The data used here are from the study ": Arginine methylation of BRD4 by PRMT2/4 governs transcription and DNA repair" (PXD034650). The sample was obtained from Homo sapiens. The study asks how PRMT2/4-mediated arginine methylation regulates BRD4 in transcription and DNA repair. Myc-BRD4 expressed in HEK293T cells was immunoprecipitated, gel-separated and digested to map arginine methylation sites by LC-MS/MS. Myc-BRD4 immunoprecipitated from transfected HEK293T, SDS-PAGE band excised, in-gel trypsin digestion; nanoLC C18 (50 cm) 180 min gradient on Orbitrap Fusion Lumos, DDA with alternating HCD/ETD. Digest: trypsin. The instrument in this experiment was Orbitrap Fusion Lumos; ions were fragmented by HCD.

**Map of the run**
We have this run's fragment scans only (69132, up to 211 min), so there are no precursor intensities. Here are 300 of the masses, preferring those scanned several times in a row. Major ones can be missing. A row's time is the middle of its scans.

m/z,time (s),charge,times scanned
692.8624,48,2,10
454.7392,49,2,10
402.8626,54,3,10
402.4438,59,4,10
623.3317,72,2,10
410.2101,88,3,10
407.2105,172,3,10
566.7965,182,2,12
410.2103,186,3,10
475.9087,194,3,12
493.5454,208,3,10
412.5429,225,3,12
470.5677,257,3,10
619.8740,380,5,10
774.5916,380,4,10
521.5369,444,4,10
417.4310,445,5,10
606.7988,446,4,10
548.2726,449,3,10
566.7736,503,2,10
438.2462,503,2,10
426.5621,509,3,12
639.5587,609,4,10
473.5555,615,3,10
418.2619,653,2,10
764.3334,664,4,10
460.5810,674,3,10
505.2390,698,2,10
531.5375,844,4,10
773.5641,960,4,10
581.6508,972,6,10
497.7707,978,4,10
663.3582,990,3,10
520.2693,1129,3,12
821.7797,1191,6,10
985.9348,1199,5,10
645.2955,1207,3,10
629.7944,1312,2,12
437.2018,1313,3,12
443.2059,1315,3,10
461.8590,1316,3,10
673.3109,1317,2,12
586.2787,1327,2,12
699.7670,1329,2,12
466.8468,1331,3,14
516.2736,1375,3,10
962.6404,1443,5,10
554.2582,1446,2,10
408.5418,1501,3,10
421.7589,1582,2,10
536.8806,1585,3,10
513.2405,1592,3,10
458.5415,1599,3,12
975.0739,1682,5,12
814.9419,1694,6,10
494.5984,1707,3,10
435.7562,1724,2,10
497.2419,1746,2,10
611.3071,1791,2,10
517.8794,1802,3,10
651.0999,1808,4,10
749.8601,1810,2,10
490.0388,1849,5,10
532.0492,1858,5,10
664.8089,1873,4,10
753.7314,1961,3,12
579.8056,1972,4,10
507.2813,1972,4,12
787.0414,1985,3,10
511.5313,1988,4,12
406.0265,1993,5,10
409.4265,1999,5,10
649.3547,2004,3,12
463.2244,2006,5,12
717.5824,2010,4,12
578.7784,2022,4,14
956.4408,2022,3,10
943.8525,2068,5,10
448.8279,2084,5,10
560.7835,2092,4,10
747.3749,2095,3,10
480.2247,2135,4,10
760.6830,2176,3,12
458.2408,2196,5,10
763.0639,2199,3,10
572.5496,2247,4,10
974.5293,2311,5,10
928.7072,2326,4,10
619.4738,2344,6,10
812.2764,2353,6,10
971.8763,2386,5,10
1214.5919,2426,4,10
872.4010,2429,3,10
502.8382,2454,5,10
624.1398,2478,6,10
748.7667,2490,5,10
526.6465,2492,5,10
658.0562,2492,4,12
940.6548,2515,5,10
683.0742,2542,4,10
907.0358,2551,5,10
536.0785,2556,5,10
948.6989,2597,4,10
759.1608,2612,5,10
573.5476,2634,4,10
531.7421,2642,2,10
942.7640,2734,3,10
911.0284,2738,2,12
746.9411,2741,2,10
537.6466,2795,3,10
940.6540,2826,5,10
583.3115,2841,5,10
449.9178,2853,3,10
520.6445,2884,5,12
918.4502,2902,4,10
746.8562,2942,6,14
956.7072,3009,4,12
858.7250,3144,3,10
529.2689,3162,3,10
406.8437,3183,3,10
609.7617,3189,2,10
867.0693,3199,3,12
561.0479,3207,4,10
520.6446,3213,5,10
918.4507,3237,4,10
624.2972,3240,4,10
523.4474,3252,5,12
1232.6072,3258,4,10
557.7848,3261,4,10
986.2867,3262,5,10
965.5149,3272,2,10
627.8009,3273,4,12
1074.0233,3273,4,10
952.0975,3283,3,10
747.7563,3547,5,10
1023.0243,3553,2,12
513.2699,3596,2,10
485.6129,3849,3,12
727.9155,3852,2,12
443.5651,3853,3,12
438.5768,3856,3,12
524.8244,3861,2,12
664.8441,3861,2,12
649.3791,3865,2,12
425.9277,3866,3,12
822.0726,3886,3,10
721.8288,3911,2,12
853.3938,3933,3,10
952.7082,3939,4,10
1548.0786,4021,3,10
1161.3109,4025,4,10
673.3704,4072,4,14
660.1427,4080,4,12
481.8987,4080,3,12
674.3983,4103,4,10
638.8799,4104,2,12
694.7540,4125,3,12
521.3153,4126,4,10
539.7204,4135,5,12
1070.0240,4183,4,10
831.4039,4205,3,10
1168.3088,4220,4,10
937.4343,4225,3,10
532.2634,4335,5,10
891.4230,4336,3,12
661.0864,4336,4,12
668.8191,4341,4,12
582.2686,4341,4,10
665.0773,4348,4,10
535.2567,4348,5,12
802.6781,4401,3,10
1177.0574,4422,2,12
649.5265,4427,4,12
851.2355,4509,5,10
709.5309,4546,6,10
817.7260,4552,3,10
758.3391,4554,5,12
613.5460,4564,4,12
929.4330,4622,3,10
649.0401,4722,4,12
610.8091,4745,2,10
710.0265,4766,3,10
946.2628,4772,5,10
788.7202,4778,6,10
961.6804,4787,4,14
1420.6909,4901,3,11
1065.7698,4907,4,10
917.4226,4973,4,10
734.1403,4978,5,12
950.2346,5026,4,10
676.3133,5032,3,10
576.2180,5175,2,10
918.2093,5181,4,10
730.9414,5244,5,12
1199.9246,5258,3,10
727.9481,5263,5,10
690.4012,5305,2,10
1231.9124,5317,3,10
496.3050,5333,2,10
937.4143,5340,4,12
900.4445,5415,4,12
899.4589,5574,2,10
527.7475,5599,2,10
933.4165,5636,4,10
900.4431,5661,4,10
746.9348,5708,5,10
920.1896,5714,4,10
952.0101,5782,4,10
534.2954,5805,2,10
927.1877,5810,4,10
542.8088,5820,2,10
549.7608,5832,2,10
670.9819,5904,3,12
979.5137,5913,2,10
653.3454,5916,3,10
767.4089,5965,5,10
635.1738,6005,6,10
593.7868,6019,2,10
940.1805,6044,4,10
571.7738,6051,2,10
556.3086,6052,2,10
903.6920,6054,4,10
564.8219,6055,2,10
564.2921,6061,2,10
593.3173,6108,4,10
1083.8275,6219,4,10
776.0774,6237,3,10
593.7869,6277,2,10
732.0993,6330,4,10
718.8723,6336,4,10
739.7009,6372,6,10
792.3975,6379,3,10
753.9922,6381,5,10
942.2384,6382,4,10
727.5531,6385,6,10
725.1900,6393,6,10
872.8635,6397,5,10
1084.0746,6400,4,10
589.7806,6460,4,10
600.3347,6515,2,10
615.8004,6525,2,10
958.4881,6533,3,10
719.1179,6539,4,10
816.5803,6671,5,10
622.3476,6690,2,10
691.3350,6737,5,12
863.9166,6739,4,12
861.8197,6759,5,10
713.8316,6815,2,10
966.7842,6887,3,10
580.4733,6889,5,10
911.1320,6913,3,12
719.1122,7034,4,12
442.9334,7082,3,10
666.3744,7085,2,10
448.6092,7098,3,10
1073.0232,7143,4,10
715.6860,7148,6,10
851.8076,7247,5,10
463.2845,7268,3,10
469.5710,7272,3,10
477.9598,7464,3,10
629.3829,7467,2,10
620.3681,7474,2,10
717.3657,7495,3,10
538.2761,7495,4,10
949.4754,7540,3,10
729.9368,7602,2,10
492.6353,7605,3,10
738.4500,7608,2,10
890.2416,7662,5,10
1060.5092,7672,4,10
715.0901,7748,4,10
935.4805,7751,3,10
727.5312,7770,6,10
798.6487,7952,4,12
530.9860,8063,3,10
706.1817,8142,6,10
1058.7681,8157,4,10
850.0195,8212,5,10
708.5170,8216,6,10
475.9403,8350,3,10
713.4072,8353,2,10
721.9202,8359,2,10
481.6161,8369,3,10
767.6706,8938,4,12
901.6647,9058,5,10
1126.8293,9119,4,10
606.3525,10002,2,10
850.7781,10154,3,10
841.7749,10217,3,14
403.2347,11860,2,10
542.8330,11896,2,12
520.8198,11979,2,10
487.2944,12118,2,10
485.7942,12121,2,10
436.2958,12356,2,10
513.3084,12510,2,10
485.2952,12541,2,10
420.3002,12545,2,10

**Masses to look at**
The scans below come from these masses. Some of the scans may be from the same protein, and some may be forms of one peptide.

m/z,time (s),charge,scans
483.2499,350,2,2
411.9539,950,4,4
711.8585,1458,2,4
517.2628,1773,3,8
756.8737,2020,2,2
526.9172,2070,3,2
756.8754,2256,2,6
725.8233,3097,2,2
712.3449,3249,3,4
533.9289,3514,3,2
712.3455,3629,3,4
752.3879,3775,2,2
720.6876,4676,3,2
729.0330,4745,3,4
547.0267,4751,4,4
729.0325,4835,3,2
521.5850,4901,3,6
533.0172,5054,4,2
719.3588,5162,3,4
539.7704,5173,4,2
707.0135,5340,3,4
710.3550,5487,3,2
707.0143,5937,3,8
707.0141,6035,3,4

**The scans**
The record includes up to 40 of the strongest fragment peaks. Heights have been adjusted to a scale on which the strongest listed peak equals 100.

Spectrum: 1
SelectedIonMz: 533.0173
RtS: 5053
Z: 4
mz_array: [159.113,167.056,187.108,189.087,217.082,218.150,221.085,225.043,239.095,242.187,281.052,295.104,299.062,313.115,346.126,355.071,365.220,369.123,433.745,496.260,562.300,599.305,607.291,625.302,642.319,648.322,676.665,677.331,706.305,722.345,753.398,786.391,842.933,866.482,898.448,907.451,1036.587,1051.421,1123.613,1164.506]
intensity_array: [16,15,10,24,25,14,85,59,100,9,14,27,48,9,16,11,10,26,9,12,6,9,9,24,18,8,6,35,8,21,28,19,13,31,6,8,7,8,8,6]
Ranking:
1. VSEQ(deam)LKC(cam)C(cam)SGILKEMFAK (prob. 0.95)
Protein: Bromodomain-containing protein 4 (BRD4, O60885)
Fragment matches: y2 = 218.15 | y3 = 365.22 | y4 = 496.26 | y5 = 625.30 | y6 = 753.40 | y7 = 866.48 | y7^2 = 433.75 | y9 = 1036.59 | y10 = 1123.61 | y12^2 = 722.35 | y13^2 = 786.39 | y14^2 = 842.93 | y15^2 = 907.45 | y16^3 = 648.32 | y17^3 = 677.33 | b2 = 187.11 | y5-18 = 607.29 | y15-18^2 = 898.45 | a2 = 159.11 | int. SEQ(deam) = 346.13

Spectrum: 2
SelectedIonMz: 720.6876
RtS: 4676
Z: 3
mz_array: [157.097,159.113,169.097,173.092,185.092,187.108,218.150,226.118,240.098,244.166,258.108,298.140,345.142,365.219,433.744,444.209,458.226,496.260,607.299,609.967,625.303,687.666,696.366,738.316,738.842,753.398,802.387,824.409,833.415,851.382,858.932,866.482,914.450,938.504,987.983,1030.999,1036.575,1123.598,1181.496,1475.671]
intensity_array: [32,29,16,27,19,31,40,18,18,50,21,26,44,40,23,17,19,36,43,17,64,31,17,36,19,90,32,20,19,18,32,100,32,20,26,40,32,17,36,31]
Ranking: unidentified

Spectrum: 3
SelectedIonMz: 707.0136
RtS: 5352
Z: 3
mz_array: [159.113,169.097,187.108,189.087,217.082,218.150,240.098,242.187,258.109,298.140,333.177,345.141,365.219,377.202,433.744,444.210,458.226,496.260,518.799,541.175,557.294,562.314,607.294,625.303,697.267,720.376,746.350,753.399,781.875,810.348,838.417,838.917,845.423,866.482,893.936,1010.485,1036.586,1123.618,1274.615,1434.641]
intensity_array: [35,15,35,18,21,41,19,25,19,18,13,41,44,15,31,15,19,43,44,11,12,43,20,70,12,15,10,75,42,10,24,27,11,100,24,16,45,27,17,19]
Compared with scan 1, the neutral mass is about 10.02 Da lighter. Shared peaks include scan 1's y3, y4, y5, y6, y7, y7^2, y9 and y10.
Ranking:
1. VSEQLKC(cam)C(triox)SGILKEMFAK (prob. 0.90)
Protein: Bromodomain-containing protein 4 (BRD4, O60885)
Fragment matches: y2 = 218.15 | y3 = 365.22 | y4 = 496.26 | y5 = 625.30 | y6 = 753.40 | y6^2 = 377.20 | y7 = 866.48 | y7^2 = 433.74 | y9 = 1036.59 | y9^2 = 518.80 | y10 = 1123.62 | y10^2 = 562.31 | y11 = 1274.62 | y12 = 1434.64 | y13^2 = 781.88 | y14^2 = 838.42 | y17^2 = 1010.49 | b2 = 187.11 | b4 = 444.21 | b5 = 557.29 | b7 = 845.42 | y5-18 = 607.29 | y15-17^2 = 893.94 | b2-18 = 169.10 | b3-18 = 298.14 | a2 = 159.11 | int. SE-28 = 189.09 | int. SE = 217.08 | int. EQ-18 = 240.10 | int. LK = 242.19 | int. EQ = 258.11 | int. SEQ = 345.14 | int. SEQL = 458.23 | y14^2 M+1 = 838.92

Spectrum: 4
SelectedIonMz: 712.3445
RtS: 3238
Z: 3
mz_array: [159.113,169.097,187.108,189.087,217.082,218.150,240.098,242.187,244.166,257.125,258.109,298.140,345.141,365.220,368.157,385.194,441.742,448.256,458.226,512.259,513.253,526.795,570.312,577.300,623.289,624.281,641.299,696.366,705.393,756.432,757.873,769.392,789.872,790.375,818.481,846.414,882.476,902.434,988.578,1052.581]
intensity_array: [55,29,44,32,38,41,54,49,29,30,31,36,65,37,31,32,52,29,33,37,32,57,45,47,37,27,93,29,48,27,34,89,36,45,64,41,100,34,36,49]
Against scan 3, the neutral mass is about 15.99 Da heavier. The peaks in common include that scan's b2, y2 and y3. Shifted by that mass, divided by the ion's charge: scan 3's y4 to 512.26, y5 to 641.30, y6 to 769.39, y7 to 882.48, y7^2 to 441.74.
Ranking:
1. VSEQLKC(cam)C(triox)SGILKEM(ox)FAK (prob. 0.85)
Protein: Bromodomain-containing protein 4 (BRD4, O60885)
Fragment matches: y2 = 218.15 | y3 = 365.22 | y4 = 512.26 | y5 = 641.30 | y6 = 769.39 | y7 = 882.48 | y7^2 = 441.74 | y9 = 1052.58 | y9^2 = 526.80 | y10^2 = 570.31 | y13^2 = 789.87 | y14^2 = 846.41 | b2 = 187.11 | y4-64 = 448.26 | y5-64 = 577.30 | y5-18 = 623.29 | y6-64 = 705.39 | y7-64 = 818.48 | y9-64 = 988.58 | y13-64^2 = 757.87 | b2-18 = 169.10 | b3-18 = 298.14 | a2 = 159.11 | int. SE-28 = 189.09 | int. SE = 217.08 | int. EQ-18 = 240.10 | int. LK = 242.19 | int. EQ = 258.11 | int. SEQ = 345.14 | int. SEQL = 458.23 | y13^2 M+1 = 790.38

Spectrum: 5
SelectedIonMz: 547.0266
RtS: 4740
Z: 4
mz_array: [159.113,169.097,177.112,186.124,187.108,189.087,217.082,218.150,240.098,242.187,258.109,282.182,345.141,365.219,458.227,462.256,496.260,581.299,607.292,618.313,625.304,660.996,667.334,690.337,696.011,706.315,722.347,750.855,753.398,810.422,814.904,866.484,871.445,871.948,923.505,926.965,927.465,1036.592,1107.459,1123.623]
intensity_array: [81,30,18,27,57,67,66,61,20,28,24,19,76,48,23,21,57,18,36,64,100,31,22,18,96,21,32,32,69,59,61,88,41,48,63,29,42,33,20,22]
Compared with scan 1, the neutral mass is about 56.04 Da heavier. Shared peaks include that scan's y3, y4, y5, y6, y7, y9, y10 and y12^2. Moved by the same mass, divided by the ion's charge: that scan's y17^3 to 696.01.
Ranking:
1. VSEQLK(cam)C(cam)C(cam)SGILKEMFAK (prob. 0.50)
2. VSEQLKC(cam)C(cam)SGILK(cam)EMFAK (prob. 0.15)
Protein: Bromodomain-containing protein 4 (BRD4, O60885), if the peptide is right
Fragment matches for the leading candidate: y2 = 218.15 | y3 = 365.22 | y4 = 496.26 | y5 = 625.30 | y6 = 753.40 | y7 = 866.48 | y9 = 1036.59 | y10 = 1123.62 | y12^2 = 722.35 | y13^2 = 814.90 | y14^2 = 871.45 | y14^3 = 581.30 | y17^3 = 696.01 | b2 = 187.11 | y5-18 = 607.29 | y15-17^2 = 926.97 | b2-18 = 169.10 | a2 = 159.11 | int. SE-28 = 189.09 | int. SE = 217.08 | int. EQ-18 = 240.10 | int. LK = 242.19 | int. EQ = 258.11 | int. SEQ = 345.14 | int. SEQL = 458.23 | y14^2 M+1 = 871.95 | y15-17^2 M+1 = 927.47

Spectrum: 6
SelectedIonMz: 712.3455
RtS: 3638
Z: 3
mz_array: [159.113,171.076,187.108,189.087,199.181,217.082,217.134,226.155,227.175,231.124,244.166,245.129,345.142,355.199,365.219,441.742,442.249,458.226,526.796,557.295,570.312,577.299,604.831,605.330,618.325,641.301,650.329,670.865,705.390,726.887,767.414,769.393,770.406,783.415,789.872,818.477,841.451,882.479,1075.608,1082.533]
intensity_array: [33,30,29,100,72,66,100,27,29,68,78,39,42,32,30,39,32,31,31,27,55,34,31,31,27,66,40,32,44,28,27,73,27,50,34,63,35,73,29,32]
The same precursor as scan 4, but 7 min later. A modification may sit on another residue here, which would move the fragments between the two sites. Recurring here: that scan's y3, y5, y6, y7, y7^2, y9^2, y10^2 and y13^2.
Ranking:
1. VSEQLKC(triox)C(cam)SGILKEM(ox)FAK (prob. 0.85)
Protein: Bromodomain-containing protein 4 (BRD4, O60885)
Fragment matches: y3 = 365.22 | y5 = 641.30 | y6 = 769.39 | y7 = 882.48 | y7^2 = 441.74 | y9^2 = 526.80 | y10^2 = 570.31 | y11^2 = 650.33 | y13^2 = 789.87 | b2 = 187.11 | b5 = 557.30 | y5-64 = 577.30 | y6-64 = 705.39 | y7-64 = 818.48 | y11-64^2 = 618.33 | a2 = 159.11 | int. SEQ = 345.14 | int. SEQL = 458.23

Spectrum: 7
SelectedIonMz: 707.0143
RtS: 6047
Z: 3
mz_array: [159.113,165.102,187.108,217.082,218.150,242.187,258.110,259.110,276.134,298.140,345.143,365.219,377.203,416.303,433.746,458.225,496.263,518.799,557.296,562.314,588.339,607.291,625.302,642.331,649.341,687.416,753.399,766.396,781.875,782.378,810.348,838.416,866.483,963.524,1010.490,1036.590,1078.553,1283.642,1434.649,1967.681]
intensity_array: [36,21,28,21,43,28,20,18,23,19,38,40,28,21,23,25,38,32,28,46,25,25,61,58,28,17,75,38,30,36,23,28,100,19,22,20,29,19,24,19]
The same precursor as scan 3, but 12 min later. A modification may sit on another residue here, which would move the fragments between the two sites. Recurring here: scan 3's y7^2, y9, y9^2, y10^2, y12, y13^2, y14^2 and y17^2.
Ranking:
1. VSEQLKC(triox)C(cam)SGILKEMFAK (prob. 0.90)
Protein: Bromodomain-containing protein 4 (BRD4, O60885)
Fragment matches: y2 = 218.15 | y3 = 365.22 | y4 = 496.26 | y5 = 625.30 | y6 = 753.40 | y6^2 = 377.20 | y7 = 866.48 | y7^2 = 433.75 | y9 = 1036.59 | y9^2 = 518.80 | y10^2 = 562.31 | y11 = 1283.64 | y11^2 = 642.33 | y12 = 1434.65 | y13^2 = 781.88 | y14^2 = 838.42 | y17^2 = 1010.49 | b2 = 187.11 | b5 = 557.30 | y5-18 = 607.29 | b3-18 = 298.14 | a2 = 159.11 | int. SE = 217.08 | int. LK = 242.19 | int. EQ = 258.11 | int. SEQ = 345.14 | int. SEQL = 458.23 | y13^2 M+1 = 782.38

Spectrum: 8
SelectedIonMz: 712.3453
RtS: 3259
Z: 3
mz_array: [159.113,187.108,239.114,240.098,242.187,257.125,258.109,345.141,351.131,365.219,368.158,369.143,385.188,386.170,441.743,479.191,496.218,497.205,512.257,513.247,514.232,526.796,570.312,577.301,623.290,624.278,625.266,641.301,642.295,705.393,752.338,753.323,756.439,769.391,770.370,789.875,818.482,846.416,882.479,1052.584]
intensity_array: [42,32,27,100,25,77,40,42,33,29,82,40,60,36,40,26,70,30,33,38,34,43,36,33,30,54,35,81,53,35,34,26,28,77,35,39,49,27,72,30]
The same precursor as scan 6, but 6 min earlier. A modification may sit on another residue here, which would move the fragments between the two sites. Shared peaks include that scan's y3, y5, y6, y7, y7^2, y9^2, y10^2 and y13^2.
Ranking:
1. VSEQLKC(cam)C(triox)SGILKEM(ox)FAK (prob. 0.85)
Protein: Bromodomain-containing protein 4 (BRD4, O60885)
Fragment matches: y3 = 365.22 | y4 = 512.26 | y5 = 641.30 | y6 = 769.39 | y7 = 882.48 | y7^2 = 441.74 | y9 = 1052.58 | y9^2 = 526.80 | y10^2 = 570.31 | y13^2 = 789.88 | y14^2 = 846.42 | b2 = 187.11 | y5-64 = 577.30 | y5-18 = 623.29 | y5-17 = 624.28 | y6-64 = 705.39 | y7-64 = 818.48 | a2 = 159.11 | int. SEQ = 345.14

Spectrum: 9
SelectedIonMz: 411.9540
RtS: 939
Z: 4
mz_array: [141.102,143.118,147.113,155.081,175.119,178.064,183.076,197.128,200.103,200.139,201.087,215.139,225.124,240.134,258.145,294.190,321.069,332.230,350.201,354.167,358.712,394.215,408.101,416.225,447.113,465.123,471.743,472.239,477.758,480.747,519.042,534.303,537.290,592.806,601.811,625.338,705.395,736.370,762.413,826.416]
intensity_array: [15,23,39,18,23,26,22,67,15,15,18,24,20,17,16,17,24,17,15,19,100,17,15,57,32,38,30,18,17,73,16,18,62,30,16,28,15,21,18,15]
Ranking:
1. C(cam)C(cam)SGILKEM(ox)FAK(cam)K (prob. 0.70)
Protein: Bromodomain-containing protein 4 (BRD4, O60885), if the peptide is right
Fragment matches: y1 = 147.11 | y2 = 332.23 | y6 = 826.42 | y7^2 = 477.76 | y8^2 = 534.30 | b2 = 321.07 | b3 = 408.10 | b4 = 465.12 | y6-64 = 762.41 | b4-18 = 447.11

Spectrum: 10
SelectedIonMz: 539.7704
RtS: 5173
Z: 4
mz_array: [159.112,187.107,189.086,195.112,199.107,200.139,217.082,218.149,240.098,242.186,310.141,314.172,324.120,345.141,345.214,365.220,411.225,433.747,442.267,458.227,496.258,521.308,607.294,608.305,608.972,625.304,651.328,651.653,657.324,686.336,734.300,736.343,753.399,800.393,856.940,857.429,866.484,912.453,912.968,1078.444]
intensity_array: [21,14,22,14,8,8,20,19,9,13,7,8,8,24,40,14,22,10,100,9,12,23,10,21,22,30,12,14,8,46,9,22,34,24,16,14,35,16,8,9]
Relative to scan 1, the neutral mass is about 27.01 Da heavier. Shared peaks include that scan's b2, y2, y3, y4, y5, y6, y7 and y7^2. Shifted by that mass, divided by the ion's charge: scan 1's y16^3 to 657.32, y17^3 to 686.34.
Ranking:
1. VSEQLKC(cam)C(cam)S(fo)GILKEMFAK (prob. 0.85)
Protein: Bromodomain-containing protein 4 (BRD4, O60885)
Fragment matches: y2 = 218.15 | y3 = 365.22 | y4 = 496.26 | y5 = 625.30 | y6 = 753.40 | y7 = 866.48 | y7^2 = 433.75 | y12^2 = 736.34 | y13^2 = 800.39 | y14^2 = 856.94 | y16^3 = 657.32 | y17^3 = 686.34 | b2 = 187.11 | y2-18 = 200.14 | y5-18 = 607.29 | y15-17^2 = 912.45 | a2 = 159.11 | int. SE-28 = 189.09 | int. SE = 217.08 | int. LK = 242.19 | int. SEQ = 345.14 | int. SEQL = 458.23

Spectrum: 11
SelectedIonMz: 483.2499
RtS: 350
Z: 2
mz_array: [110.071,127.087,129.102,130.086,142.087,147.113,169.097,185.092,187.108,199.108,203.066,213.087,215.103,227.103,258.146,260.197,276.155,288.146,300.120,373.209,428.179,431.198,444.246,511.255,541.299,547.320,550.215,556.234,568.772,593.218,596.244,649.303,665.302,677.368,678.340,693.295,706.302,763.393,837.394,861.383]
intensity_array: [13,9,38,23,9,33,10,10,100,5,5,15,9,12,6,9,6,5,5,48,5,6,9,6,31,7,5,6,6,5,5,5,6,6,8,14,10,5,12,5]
Ranking:
1. KC(cam)C(cam)SGILK (prob. 0.99)
Protein: Bromodomain-containing protein 4 (BRD4, O60885)
Fragment matches: y1 = 147.11 | y2 = 260.20 | y6 = 677.37 | y7 = 837.39 | b5 = 593.22 | b6 = 706.30 | y1-18 = 129.10 | y1-17 = 130.09

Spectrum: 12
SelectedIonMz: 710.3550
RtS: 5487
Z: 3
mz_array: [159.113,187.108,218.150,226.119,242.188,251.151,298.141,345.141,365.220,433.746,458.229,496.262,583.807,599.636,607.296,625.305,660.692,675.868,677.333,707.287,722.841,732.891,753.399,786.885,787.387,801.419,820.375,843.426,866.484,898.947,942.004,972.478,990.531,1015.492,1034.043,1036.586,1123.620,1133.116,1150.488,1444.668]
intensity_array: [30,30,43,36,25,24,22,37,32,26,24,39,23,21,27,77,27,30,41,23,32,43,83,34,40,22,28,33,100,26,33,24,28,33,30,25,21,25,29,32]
Ranking: unassigned

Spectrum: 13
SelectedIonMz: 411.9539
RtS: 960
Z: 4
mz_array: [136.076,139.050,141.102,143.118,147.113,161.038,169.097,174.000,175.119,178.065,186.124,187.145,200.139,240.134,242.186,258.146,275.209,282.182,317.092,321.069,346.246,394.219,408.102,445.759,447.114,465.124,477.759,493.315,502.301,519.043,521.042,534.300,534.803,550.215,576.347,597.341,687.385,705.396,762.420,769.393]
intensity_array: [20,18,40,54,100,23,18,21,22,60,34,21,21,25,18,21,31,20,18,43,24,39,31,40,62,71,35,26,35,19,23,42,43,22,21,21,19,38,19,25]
Ranking:
1. C(cam)C(cam)SGILK(cam)EM(ox)FAKK (prob. 0.70)
Protein: Bromodomain-containing protein 4 (BRD4, O60885), if the peptide is right
Fragment matches: y1 = 147.11 | y2 = 275.21 | y3 = 346.25 | y4 = 493.32 | y6 = 769.39 | y7^2 = 477.76 | y8^2 = 534.30 | b2 = 321.07 | b3 = 408.10 | b4 = 465.12 | y6-64 = 705.40 | y7-64^2 = 445.76 | y8-64^2 = 502.30 | b4-18 = 447.11 | int. SGI-18 = 240.13 | int. SGI = 258.15 | y8^2 M+1 = 534.80

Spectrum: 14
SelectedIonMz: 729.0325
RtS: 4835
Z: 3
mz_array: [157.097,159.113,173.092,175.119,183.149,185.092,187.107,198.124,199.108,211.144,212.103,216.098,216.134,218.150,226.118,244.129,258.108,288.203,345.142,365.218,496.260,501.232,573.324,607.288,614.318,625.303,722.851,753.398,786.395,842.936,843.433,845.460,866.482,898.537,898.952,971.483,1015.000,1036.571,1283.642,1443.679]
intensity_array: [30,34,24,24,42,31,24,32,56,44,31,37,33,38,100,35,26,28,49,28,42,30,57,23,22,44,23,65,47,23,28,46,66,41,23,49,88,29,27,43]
Compared with scan 10, this peptide measures about 29.02 Da heavier. Recurring here: scan 10's y2, y3, y4, y5, y6 and y7.
Ranking:
1. (cam)-VSEQLKC(cam)C(cam)SGILKEMFAK (prob. 0.85)
Protein: Bromodomain-containing protein 4 (BRD4, O60885)
Fragment matches: y2 = 218.15 | y3 = 365.22 | y4 = 496.26 | y5 = 625.30 | y6 = 753.40 | y7 = 866.48 | y11 = 1283.64 | y12 = 1443.68 | y13^2 = 786.40 | y14^2 = 842.94 | y16^2 = 971.48 | y17^2 = 1015.00 | b1 = 157.10 | b2 = 244.13 | b4 = 501.23 | b5 = 614.32 | y5-18 = 607.29 | b2-18 = 226.12 | a2 = 216.13 | int. EQ = 258.11 | int. SEQ = 345.14 | y14^2 M+1 = 843.43

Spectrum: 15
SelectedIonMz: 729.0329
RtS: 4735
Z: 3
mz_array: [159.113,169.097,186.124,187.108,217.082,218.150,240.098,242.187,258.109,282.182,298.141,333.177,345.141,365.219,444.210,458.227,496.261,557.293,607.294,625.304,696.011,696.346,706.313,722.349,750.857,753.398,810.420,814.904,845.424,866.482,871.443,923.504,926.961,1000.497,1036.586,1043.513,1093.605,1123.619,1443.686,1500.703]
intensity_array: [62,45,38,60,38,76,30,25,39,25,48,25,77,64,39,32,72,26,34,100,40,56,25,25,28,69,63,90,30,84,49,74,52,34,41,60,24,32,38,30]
The same precursor as scan 14, but 2 min earlier. A modification may sit on another residue here, which would move the fragments between the two sites. The peaks in common include scan 14's y2, y3, y4, y5, y6, y7 and y12.
Ranking:
1. VSEQLK(cam)C(cam)C(cam)SGILKEMFAK (prob. 0.70)
2. VSEQLKC(cam)C(cam)SGILK(cam)EMFAK (prob. 0.05)
Protein: Bromodomain-containing protein 4 (BRD4, O60885), if the peptide is right
Fragment matches for the leading candidate: y2 = 218.15 | y3 = 365.22 | y4 = 496.26 | y5 = 625.30 | y6 = 753.40 | y7 = 866.48 | y9 = 1036.59 | y10 = 1123.62 | y12 = 1443.69 | y12^2 = 722.35 | y13^2 = 814.90 | y14^2 = 871.44 | y17^2 = 1043.51 | y17^3 = 696.01 | b2 = 187.11 | b4 = 444.21 | b5 = 557.29 | b14^2 = 845.42 | y5-18 = 607.29 | y15-17^2 = 926.96 | b2-18 = 169.10 | b3-18 = 298.14 | a2 = 159.11 | int. SE = 217.08 | int. EQ-18 = 240.10 | int. LK = 242.19 | int. EQ = 258.11 | int. SEQ = 345.14 | int. SEQL = 458.23 | y17^3 M+1 = 696.35

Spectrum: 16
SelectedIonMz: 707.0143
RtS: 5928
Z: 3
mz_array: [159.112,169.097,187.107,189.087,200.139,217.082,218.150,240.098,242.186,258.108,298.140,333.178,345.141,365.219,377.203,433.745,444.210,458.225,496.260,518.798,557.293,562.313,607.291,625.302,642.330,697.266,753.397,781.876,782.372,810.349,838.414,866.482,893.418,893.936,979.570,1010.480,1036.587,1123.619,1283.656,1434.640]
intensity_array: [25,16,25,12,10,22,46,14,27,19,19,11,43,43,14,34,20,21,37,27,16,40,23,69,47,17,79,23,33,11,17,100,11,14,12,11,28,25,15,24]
Same precursor as scan 7, but 2 min earlier. Recurring here: scan 7's y9^2, y10^2, y11, y11^2, y12, y13^2, y14^2 and y17^2.
Ranking:
1. VSEQLKC(triox)C(cam)SGILKEMFAK (prob. 0.90)
Protein: Bromodomain-containing protein 4 (BRD4, O60885)
Fragment matches: y2 = 218.15 | y3 = 365.22 | y4 = 496.26 | y5 = 625.30 | y6 = 753.40 | y6^2 = 377.20 | y7 = 866.48 | y7^2 = 433.75 | y8 = 979.57 | y9 = 1036.59 | y9^2 = 518.80 | y10 = 1123.62 | y10^2 = 562.31 | y11 = 1283.66 | y11^2 = 642.33 | y12 = 1434.64 | y13^2 = 781.88 | y14^2 = 838.41 | y17^2 = 1010.48 | b2 = 187.11 | b4 = 444.21 | b5 = 557.29 | y2-18 = 200.14 | y5-18 = 607.29 | y15-17^2 = 893.94 | b2-18 = 169.10 | b3-18 = 298.14 | a2 = 159.11 | int. SE-28 = 189.09 | int. SE = 217.08 | int. EQ-18 = 240.10 | int. LK = 242.19 | int. EQ = 258.11 | int. SEQ = 345.14 | int. SEQL = 458.23 | y13^2 M+1 = 782.37

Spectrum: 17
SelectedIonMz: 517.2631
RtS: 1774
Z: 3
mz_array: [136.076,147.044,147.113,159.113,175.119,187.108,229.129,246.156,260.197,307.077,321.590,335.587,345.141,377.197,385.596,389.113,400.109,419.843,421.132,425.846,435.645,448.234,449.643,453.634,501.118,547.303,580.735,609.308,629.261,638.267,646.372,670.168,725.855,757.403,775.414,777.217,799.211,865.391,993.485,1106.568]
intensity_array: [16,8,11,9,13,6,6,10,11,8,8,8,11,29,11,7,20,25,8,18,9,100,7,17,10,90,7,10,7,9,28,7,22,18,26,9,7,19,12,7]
Compared with scan 10, the neutral mass is about 606.29 Da lighter. Recurring here: that scan's b2. Moved by the same mass: scan 10's y6 to 147.11 (y1 here), y7 to 260.20 (y2 here).
Ranking:
1. VSEQLKC(cam)C(cam)S(fo)GILK (prob. 0.85)
Protein: Bromodomain-containing protein 4 (BRD4, O60885)
Fragment matches: y1 = 147.11 | y2 = 260.20 | y7 = 865.39 | y8 = 993.49 | y9 = 1106.57 | y12^2 = 725.86 | b2 = 187.11 | y10-17^2 = 609.31 | b10-17^2 = 580.74 | a2 = 159.11

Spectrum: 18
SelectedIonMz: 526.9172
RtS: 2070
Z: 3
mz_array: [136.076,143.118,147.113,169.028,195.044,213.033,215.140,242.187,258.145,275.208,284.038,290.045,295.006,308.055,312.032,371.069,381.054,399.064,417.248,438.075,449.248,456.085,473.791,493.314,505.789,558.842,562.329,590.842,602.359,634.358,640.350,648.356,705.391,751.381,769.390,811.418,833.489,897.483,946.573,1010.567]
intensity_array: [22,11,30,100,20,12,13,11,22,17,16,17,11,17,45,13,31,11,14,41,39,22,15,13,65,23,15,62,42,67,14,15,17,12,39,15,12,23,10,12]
Ranking:
1. C(triox)C(cam)SGILKEM(ox)FAKK (prob. 0.90)
Protein: Bromodomain-containing protein 4 (BRD4, O60885)
Fragment matches: y1 = 147.11 | y2 = 275.21 | y4 = 493.31 | y5 = 640.35 | y6 = 769.39 | y7 = 897.48 | y7^2 = 449.25 | y8 = 1010.57 | y8^2 = 505.79 | y9^2 = 562.33 | y10^2 = 590.84 | y11^2 = 634.36 | b2 = 312.03 | b3 = 399.06 | b4 = 456.09 | y6-64 = 705.39 | y6-18 = 751.38 | y7-64 = 833.49 | y7-64^2 = 417.25 | y8-64 = 946.57 | y8-64^2 = 473.79 | y10-64^2 = 558.84 | y11-64^2 = 602.36 | b3-18 = 381.05 | b4-18 = 438.08 | a2 = 284.04 | a3 = 371.07 | int. LK = 242.19 | int. KE = 258.15

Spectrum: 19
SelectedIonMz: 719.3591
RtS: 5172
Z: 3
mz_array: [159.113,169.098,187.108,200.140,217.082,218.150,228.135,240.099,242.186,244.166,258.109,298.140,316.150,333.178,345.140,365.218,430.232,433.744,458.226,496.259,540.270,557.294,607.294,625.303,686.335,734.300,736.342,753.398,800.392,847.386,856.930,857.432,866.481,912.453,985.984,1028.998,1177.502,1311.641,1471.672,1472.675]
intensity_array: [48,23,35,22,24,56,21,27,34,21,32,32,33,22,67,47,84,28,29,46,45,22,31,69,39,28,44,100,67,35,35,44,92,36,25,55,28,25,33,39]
The same neutral mass as scan 10, in a different charge state and at about the same time. Shared peaks include that scan's y5, y6, y7, y7^2, y12^2, y13^2, y14^2 and y17^3.
Ranking:
1. VSEQLKC(cam)C(cam)S(fo)GILKEMFAK (prob. 0.85)
Protein: Bromodomain-containing protein 4 (BRD4, O60885)
Fragment matches: y2 = 218.15 | y3 = 365.22 | y4 = 496.26 | y5 = 625.30 | y6 = 753.40 | y7 = 866.48 | y7^2 = 433.74 | y11 = 1311.64 | y12 = 1471.67 | y12^2 = 736.34 | y13^2 = 800.39 | y14^2 = 856.93 | y17^2 = 1029.00 | y17^3 = 686.34 | b2 = 187.11 | b3 = 316.15 | b5 = 557.29 | b10 = 1177.50 | y2-18 = 200.14 | y5-18 = 607.29 | y15-17^2 = 912.45 | b2-18 = 169.10 | b3-18 = 298.14 | b5-17 = 540.27 | a2 = 159.11 | int. SE = 217.08 | int. EQ-18 = 240.10 | int. LK = 242.19 | int. EQ = 258.11 | int. SEQ = 345.14 | int. SEQL = 458.23 | y14^2 M+1 = 857.43 | y12 M+1 = 1472.68

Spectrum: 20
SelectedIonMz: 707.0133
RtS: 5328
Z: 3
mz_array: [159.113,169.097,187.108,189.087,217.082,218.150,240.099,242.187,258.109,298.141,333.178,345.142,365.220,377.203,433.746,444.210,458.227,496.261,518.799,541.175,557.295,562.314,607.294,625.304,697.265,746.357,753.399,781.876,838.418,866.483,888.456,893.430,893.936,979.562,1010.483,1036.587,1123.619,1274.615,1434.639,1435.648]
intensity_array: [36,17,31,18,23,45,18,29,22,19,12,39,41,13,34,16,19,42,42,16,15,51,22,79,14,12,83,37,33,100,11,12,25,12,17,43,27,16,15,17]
Same precursor as scan 3 and at about the same time. Shared peaks include that scan's y9^2, y10, y10^2, y11, y12, y13^2, y14^2 and y17^2.
Ranking:
1. VSEQLKC(cam)C(triox)SGILKEMFAK (prob. 0.90)
Protein: Bromodomain-containing protein 4 (BRD4, O60885)
Fragment matches: y2 = 218.15 | y3 = 365.22 | y4 = 496.26 | y5 = 625.30 | y6 = 753.40 | y6^2 = 377.20 | y7 = 866.48 | y7^2 = 433.75 | y8 = 979.56 | y9 = 1036.59 | y9^2 = 518.80 | y10 = 1123.62 | y10^2 = 562.31 | y11 = 1274.62 | y12 = 1434.64 | y13^2 = 781.88 | y14^2 = 838.42 | y17^2 = 1010.48 | b2 = 187.11 | b4 = 444.21 | b5 = 557.30 | y5-18 = 607.29 | y15-17^2 = 893.94 | b2-18 = 169.10 | b3-18 = 298.14 | a2 = 159.11 | int. SE-28 = 189.09 | int. SE = 217.08 | int. EQ-18 = 240.10 | int. LK = 242.19 | int. EQ = 258.11 | int. SEQ = 345.14 | int. SEQL = 458.23 | y12 M+1 = 1435.65

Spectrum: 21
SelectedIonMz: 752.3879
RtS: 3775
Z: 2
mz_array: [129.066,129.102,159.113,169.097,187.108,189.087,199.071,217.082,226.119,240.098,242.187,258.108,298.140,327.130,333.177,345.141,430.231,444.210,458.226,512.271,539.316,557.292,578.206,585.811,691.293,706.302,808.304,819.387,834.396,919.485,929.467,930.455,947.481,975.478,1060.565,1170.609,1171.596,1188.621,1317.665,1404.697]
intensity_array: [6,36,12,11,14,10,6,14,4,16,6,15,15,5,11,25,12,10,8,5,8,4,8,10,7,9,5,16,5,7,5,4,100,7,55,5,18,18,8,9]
Ranking: unassigned

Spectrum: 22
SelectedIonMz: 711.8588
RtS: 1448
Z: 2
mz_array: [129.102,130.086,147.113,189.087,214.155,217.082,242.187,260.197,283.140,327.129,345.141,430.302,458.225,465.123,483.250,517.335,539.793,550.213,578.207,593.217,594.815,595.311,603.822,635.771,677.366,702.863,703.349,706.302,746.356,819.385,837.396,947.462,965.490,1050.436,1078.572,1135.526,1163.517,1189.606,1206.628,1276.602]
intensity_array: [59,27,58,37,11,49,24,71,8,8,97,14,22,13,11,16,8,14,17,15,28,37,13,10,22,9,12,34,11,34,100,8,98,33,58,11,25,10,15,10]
Compared with scan 11, this peptide measures about 457.22 Da heavier. The peaks in common include scan 11's y1, y2, y6 and y7. Moved by the same mass: that scan's b5 to 1050.44 (b9 here), b6 to 1163.52 (b10 here).
Ranking:
1. SEQLKC(cam)C(cam)SGILK (prob. 0.99)
Protein: Bromodomain-containing protein 4 (BRD4, O60885)
Fragment matches: y1 = 147.11 | y2 = 260.20 | y4 = 430.30 | y5 = 517.34 | y6 = 677.37 | y7 = 837.40 | y8 = 965.49 | y8^2 = 483.25 | y9 = 1078.57 | y9^2 = 539.79 | y10 = 1206.63 | y10^2 = 603.82 | b2 = 217.08 | b3 = 345.14 | b4 = 458.23 | b6 = 746.36 | b9 = 1050.44 | b10 = 1163.52 | b11 = 1276.60 | y1-18 = 129.10 | y1-17 = 130.09 | y2-18 = 242.19 | y7-18 = 819.39 | y10-17 = 1189.61 | y10-18^2 = 594.82 | y10-17^2 = 595.31 | b3-18 = 327.13 | a2 = 189.09 | a10 = 1135.53 | prec-17^2 = 703.35 | int. C(cam)C(cam)SG = 465.12

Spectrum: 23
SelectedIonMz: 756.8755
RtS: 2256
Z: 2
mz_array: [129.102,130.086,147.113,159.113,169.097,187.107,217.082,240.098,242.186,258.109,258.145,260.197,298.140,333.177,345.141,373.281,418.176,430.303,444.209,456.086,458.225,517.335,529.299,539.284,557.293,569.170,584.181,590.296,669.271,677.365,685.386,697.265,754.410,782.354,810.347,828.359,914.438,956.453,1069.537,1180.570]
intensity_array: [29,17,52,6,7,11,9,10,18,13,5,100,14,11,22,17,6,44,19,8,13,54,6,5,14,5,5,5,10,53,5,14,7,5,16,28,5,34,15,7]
Against scan 20, the neutral mass is about 606.28 Da lighter. The peaks in common include scan 20's b2, b4 and b5. Shifted by that mass: scan 20's y6 to 147.11 (y1 here), y7 to 260.20 (y2 here), y8 to 373.28 (y3 here), y9 to 430.30 (y4 here), y10 to 517.34 (y5 here).
Ranking:
1. VSEQLKC(triox)C(cam)SGILK (prob. 0.90)
Protein: Bromodomain-containing protein 4 (BRD4, O60885)
Fragment matches: y1 = 147.11 | y2 = 260.20 | y3 = 373.28 | y4 = 430.30 | y5 = 517.34 | y6 = 677.37 | y7 = 828.36 | y8 = 956.45 | y9 = 1069.54 | b2 = 187.11 | b4 = 444.21 | b5 = 557.29 | b6 = 685.39 | y1-18 = 129.10 | y1-17 = 130.09 | y2-18 = 242.19 | y7-18 = 810.35 | y10-17 = 1180.57 | y10-18^2 = 590.30 | b2-18 = 169.10 | b3-18 = 298.14 | b5-18 = 539.28 | a2 = 159.11 | a5 = 529.30 | int. SE = 217.08 | int. EQ-18 = 240.10 | int. EQ = 258.11 | int. SGI = 258.15 | int. SEQ = 345.14 | int. C(cam)SGI = 418.18 | int. C(triox)C(cam)SG = 456.09 | int. SEQL = 458.23

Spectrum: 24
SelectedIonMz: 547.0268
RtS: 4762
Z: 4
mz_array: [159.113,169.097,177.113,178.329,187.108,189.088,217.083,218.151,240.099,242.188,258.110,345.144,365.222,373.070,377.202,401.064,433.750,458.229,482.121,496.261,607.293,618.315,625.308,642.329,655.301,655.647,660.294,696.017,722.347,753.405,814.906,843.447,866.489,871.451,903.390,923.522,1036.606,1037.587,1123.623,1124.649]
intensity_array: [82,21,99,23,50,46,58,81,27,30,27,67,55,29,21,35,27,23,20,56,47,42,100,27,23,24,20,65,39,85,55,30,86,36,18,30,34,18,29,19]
The same neutral mass as scan 14, in a different charge state. A modification may sit on another residue here, which would move the fragments between the two sites. Recurring here: scan 14's y2, y3, y4, y5, y6 and y7.
Ranking:
1. VSEQLK(cam)C(cam)C(cam)SGILKEMFAK (prob. 0.85)
Protein: Bromodomain-containing protein 4 (BRD4, O60885)
Fragment matches: y2 = 218.15 | y3 = 365.22 | y4 = 496.26 | y5 = 625.31 | y6 = 753.41 | y6^2 = 377.20 | y7 = 866.49 | y7^2 = 433.75 | y9 = 1036.61 | y10 = 1123.62 | y11^2 = 642.33 | y12^2 = 722.35 | y13^2 = 814.91 | y14^2 = 871.45 | y17^3 = 696.02 | b2 = 187.11 | y5-18 = 607.29 | b2-18 = 169.10 | a2 = 159.11 | int. SE-28 = 189.09 | int. SE = 217.08 | int. EQ-18 = 240.10 | int. LK = 242.19 | int. EQ = 258.11 | int. SEQ = 345.14 | int. SEQL = 458.23

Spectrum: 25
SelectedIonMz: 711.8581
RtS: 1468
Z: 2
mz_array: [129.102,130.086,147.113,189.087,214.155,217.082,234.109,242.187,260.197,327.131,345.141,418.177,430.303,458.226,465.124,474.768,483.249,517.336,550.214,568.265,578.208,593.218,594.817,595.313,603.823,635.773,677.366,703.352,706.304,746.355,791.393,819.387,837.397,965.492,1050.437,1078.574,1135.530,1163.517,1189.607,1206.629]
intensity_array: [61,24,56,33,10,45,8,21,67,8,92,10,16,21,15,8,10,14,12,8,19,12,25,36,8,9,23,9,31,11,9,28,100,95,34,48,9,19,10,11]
The same precursor as scan 22 and at about the same time. Recurring here: scan 22's y5, y6, y7, y8, y8^2, y9, y10 and y10^2.
Ranking:
1. SEQLKC(cam)C(cam)SGILK (prob. 0.99)
Protein: Bromodomain-containing protein 4 (BRD4, O60885)
Fragment matches: y1 = 147.11 | y2 = 260.20 | y4 = 430.30 | y5 = 517.34 | y6 = 677.37 | y7 = 837.40 | y8 = 965.49 | y8^2 = 483.25 | y9 = 1078.57 | y10 = 1206.63 | y10^2 = 603.82 | b2 = 217.08 | b3 = 345.14 | b4 = 458.23 | b6 = 746.36 | b9 = 1050.44 | b10 = 1163.52 | y1-18 = 129.10 | y1-17 = 130.09 | y2-18 = 242.19 | y7-18 = 819.39 | y10-17 = 1189.61 | y10-18^2 = 594.82 | y10-17^2 = 595.31 | b3-18 = 327.13 | a2 = 189.09 | a10 = 1135.53 | prec-17^2 = 703.35 | int. C(cam)SGI = 418.18 | int. C(cam)C(cam)SG = 465.12

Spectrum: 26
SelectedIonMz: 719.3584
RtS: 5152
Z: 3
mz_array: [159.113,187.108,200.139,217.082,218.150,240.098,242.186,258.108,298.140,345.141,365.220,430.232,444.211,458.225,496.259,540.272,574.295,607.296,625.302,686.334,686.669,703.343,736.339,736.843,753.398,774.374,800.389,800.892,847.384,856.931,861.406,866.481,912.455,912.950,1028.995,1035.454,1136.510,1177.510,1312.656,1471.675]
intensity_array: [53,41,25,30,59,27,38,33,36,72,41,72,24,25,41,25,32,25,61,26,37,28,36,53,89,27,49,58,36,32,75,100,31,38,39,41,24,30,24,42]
The same neutral mass as scan 10, in a different charge state and at about the same time. Recurring here: that scan's y4, y5, y6, y7, y12^2, y13^2, y14^2 and y17^3.
Ranking:
1. VSEQLKC(cam)C(cam)S(fo)GILKEMFAK (prob. 0.85)
Protein: Bromodomain-containing protein 4 (BRD4, O60885)
Fragment matches: y2 = 218.15 | y3 = 365.22 | y4 = 496.26 | y5 = 625.30 | y6 = 753.40 | y7 = 866.48 | y12 = 1471.68 | y12^2 = 736.34 | y13^2 = 800.39 | y14^2 = 856.93 | y17^2 = 1029.00 | y17^3 = 686.33 | b2 = 187.11 | b4 = 444.21 | y2-18 = 200.14 | y5-18 = 607.30 | y15-17^2 = 912.46 | b3-18 = 298.14 | b5-17 = 540.27 | a2 = 159.11 | int. SE = 217.08 | int. EQ-18 = 240.10 | int. LK = 242.19 | int. EQ = 258.11 | int. SEQ = 345.14 | int. SEQL = 458.23 | y17^3 M+1 = 686.67 | y12^2 M+1 = 736.84 | y13^2 M+1 = 800.89 | y15-17^2 M+1 = 912.95

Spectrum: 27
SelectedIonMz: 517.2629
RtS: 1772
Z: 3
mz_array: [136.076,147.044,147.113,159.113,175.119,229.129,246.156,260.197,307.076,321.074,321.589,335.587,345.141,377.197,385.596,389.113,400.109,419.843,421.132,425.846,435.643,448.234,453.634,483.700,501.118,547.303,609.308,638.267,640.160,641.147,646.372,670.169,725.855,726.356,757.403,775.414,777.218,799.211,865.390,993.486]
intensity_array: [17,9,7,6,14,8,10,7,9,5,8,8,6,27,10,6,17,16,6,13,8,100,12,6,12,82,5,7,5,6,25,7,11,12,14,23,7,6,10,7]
Ranking:
1. VSEQLKC(cam)C(cam)S(fo)GILK (prob. 0.40)
Protein: Bromodomain-containing protein 4 (BRD4, O60885), if the peptide is right
Fragment matches: y1 = 147.11 | y2 = 260.20 | y7 = 865.39 | y8 = 993.49 | y12^2 = 725.86 | y10-17^2 = 609.31 | a2 = 159.11 | y12^2 M+1 = 726.36

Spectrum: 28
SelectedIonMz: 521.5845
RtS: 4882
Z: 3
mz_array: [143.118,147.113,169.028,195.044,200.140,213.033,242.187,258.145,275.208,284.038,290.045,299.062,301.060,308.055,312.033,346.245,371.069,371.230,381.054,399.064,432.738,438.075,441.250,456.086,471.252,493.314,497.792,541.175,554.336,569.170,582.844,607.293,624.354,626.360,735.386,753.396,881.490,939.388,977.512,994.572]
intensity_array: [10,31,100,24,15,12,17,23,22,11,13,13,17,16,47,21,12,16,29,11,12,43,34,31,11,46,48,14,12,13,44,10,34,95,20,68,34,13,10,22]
Against scan 18, the neutral mass is about 16.00 Da lighter. The peaks in common include scan 18's b2, b3, b4, y1, y2 and y4. Shifted by that mass, divided by the ion's charge: scan 18's y5 to 624.35, y6 to 753.40, y7 to 881.49, y7^2 to 441.25, y8 to 994.57.
Ranking:
1. C(triox)C(cam)SGILKEMFAKK (prob. 0.90)
Protein: Bromodomain-containing protein 4 (BRD4, O60885)
Fragment matches: y1 = 147.11 | y2 = 275.21 | y3 = 346.25 | y4 = 493.31 | y5 = 624.35 | y6 = 753.40 | y7 = 881.49 | y7^2 = 441.25 | y8 = 994.57 | y8^2 = 497.79 | y9^2 = 554.34 | y10^2 = 582.84 | y11^2 = 626.36 | y12^3 = 471.25 | b2 = 312.03 | b3 = 399.06 | b4 = 456.09 | b5 = 569.17 | b8 = 939.39 | y6-18 = 735.39 | y7-17^2 = 432.74 | b3-18 = 381.05 | b4-18 = 438.08 | a2 = 284.04 | a3 = 371.07 | a5 = 541.18 | int. AK = 200.14 | int. LK = 242.19 | int. KE = 258.15 | int. LKE = 371.23

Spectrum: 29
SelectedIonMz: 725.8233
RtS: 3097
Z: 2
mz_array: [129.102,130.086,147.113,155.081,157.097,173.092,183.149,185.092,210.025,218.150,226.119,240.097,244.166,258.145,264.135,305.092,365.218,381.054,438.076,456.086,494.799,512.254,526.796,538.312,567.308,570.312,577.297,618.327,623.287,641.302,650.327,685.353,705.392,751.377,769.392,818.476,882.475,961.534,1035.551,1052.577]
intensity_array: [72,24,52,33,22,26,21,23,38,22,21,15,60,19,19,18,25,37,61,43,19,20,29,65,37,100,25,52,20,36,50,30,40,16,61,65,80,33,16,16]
Against scan 18, this peptide measures about 128.10 Da lighter. Recurring here: scan 18's b4 and y1. Shifted by that mass: that scan's y4 to 365.22 (y3 here), y5 to 512.25 (y4 here), y6 to 641.30 (y5 here), y7 to 769.39 (y6 here), y8 to 882.48 (y7 here).
Ranking:
1. C(triox)C(cam)SGILKEM(ox)FAK (prob. 0.90)
Protein: Bromodomain-containing protein 4 (BRD4, O60885)
Fragment matches: y1 = 147.11 | y2 = 218.15 | y3 = 365.22 | y4 = 512.25 | y5 = 641.30 | y6 = 769.39 | y7 = 882.48 | y9 = 1052.58 | y9^2 = 526.80 | y10^2 = 570.31 | y11^2 = 650.33 | b4 = 456.09 | y1-18 = 129.10 | y1-17 = 130.09 | y5-64 = 577.30 | y5-18 = 623.29 | y6-64 = 705.39 | y6-18 = 751.38 | y7-64 = 818.48 | y9-17 = 1035.55 | y9-64^2 = 494.80 | y10-64^2 = 538.31 | y11-64^2 = 618.33 | b3-18 = 381.05 | b4-18 = 438.08 | int. KE = 258.15 | int. C(cam)SG = 305.09

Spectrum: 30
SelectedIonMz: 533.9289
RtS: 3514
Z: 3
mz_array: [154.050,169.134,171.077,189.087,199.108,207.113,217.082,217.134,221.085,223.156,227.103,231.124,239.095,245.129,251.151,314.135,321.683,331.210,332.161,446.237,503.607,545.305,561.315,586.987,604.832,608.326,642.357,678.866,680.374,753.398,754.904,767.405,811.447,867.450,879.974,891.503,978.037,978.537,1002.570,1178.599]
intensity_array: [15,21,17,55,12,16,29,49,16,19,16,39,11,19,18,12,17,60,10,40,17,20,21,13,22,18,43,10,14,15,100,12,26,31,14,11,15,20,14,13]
Ranking:
1. C(cam)C(cam)S(fo)GILKEMFAKK (prob. 0.25)
2. C(cam)C(cam)SGILK(fo)EMFAKK (prob. 0.10)
Protein: Bromodomain-containing protein 4 (BRD4, O60885), if the peptide is right
Fragment matches for the leading candidate: y6 = 753.40

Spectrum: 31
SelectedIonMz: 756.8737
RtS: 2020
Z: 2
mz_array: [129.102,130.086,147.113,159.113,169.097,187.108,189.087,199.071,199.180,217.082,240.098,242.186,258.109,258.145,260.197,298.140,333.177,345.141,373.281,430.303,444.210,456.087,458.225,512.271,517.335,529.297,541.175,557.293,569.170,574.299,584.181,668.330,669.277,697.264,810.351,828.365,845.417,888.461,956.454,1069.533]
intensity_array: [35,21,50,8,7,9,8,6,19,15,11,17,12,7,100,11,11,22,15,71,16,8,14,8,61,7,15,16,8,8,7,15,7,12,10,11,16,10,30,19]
The same precursor as scan 23, but 4 min earlier. A modification may sit on another residue here, which would move the fragments between the two sites. The peaks in common include scan 23's y1, y2, y3, y4, y5, y7, y8 and y9.
Ranking:
1. VSEQLKC(cam)C(triox)SGILK (prob. 0.90)
Protein: Bromodomain-containing protein 4 (BRD4, O60885)
Fragment matches: y1 = 147.11 | y2 = 260.20 | y3 = 373.28 | y4 = 430.30 | y5 = 517.34 | y6 = 668.33 | y7 = 828.37 | y8 = 956.45 | y9 = 1069.53 | b2 = 187.11 | b4 = 444.21 | b5 = 557.29 | b7 = 845.42 | y1-18 = 129.10 | y1-17 = 130.09 | y2-18 = 242.19 | y7-18 = 810.35 | b2-18 = 169.10 | b3-18 = 298.14 | a2 = 159.11 | a5 = 529.30 | int. SE-28 = 189.09 | int. SE-18 = 199.07 | int. SE = 217.08 | int. EQ-18 = 240.10 | int. EQ = 258.11 | int. SGI = 258.15 | int. SEQ = 345.14 | int. C(cam)C(triox)SG = 456.09 | int. SEQL = 458.23

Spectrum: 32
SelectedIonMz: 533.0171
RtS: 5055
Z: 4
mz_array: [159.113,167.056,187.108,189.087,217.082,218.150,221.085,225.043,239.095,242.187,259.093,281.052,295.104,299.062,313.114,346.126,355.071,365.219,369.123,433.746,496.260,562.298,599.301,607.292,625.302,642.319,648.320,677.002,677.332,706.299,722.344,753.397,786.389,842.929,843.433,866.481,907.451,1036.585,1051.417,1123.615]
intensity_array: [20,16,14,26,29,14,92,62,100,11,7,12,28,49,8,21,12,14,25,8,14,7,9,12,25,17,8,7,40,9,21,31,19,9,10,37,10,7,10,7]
Same precursor as scan 1 and at about the same time. Shared peaks include that scan's y9, y10, y12^2, y13^2, y14^2, y15^2, y16^3 and y17^3.
Ranking:
1. VSEQ(deam)LKC(cam)C(cam)SGILKEMFAK (prob. 0.95)
Protein: Bromodomain-containing protein 4 (BRD4, O60885)
Fragment matches: y2 = 218.15 | y3 = 365.22 | y4 = 496.26 | y5 = 625.30 | y6 = 753.40 | y7 = 866.48 | y7^2 = 433.75 | y9 = 1036.59 | y10 = 1123.62 | y12^2 = 722.34 | y13^2 = 786.39 | y14^2 = 842.93 | y15^2 = 907.45 | y16^3 = 648.32 | y17^3 = 677.33 | b2 = 187.11 | y5-18 = 607.29 | a2 = 159.11 | int. SEQ(deam) = 346.13 | y14^2 M+1 = 843.43

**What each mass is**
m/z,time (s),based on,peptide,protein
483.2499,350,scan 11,KC(cam)C(cam)SGILK,BRD4
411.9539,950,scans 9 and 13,C(cam)C(cam)SGILKEM(ox)FAK(cam)K (uncertain),"BRD4, if the peptide is right"
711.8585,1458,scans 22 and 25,SEQLKC(cam)C(cam)SGILK,BRD4
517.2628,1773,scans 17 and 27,VSEQLKC(cam)C(cam)S(fo)GILK,BRD4
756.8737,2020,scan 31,VSEQLKC(cam)C(triox)SGILK,BRD4
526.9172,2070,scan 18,C(triox)C(cam)SGILKEM(ox)FAKK,BRD4
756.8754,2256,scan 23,VSEQLKC(triox)C(cam)SGILK,BRD4
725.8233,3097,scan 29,C(triox)C(cam)SGILKEM(ox)FAK,BRD4
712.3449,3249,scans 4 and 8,VSEQLKC(cam)C(triox)SGILKEM(ox)FAK,BRD4
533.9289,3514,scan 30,C(cam)C(cam)S(fo)GILKEMFAKK (only a guess),"BRD4, if the peptide is right"
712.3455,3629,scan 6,VSEQLKC(triox)C(cam)SGILKEM(ox)FAK,BRD4
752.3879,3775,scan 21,not assigned,-
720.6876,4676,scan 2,not assigned,-
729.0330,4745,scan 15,VSEQLK(cam)C(cam)C(cam)SGILKEMFAK (uncertain),"BRD4, if the peptide is right"
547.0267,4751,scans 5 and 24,VSEQLK(cam)C(cam)C(cam)SGILKEMFAK,BRD4
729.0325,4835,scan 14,(cam)-VSEQLKC(cam)C(cam)SGILKEMFAK,BRD4
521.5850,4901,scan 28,C(triox)C(cam)SGILKEMFAKK,BRD4
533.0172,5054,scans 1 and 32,VSEQ(deam)LKC(cam)C(cam)SGILKEMFAK,BRD4
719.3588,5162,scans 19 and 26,VSEQLKC(cam)C(cam)S(fo)GILKEMFAK,BRD4
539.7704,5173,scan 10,VSEQLKC(cam)C(cam)S(fo)GILKEMFAK,BRD4
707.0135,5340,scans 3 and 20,VSEQLKC(cam)C(triox)SGILKEMFAK,BRD4
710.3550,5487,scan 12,not assigned,-
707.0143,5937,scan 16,VSEQLKC(triox)C(cam)SGILKEMFAK,BRD4
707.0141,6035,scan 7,VSEQLKC(triox)C(cam)SGILKEMFAK,BRD4

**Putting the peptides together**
- Scans 1, 3, 4, 6, 7, 8, 10, 11, 14, 16, 17, 18, 19, 20, 22, 23, 24, 25, 26, 28, 29, 31 and 32: 6 peptides of Bromodomain-containing protein 4 (BRD4, O60885). These scans cover residues 350-368 of its 1362 residues. Scans 5, 9, 13, 15, 27 and 30 may belong here too.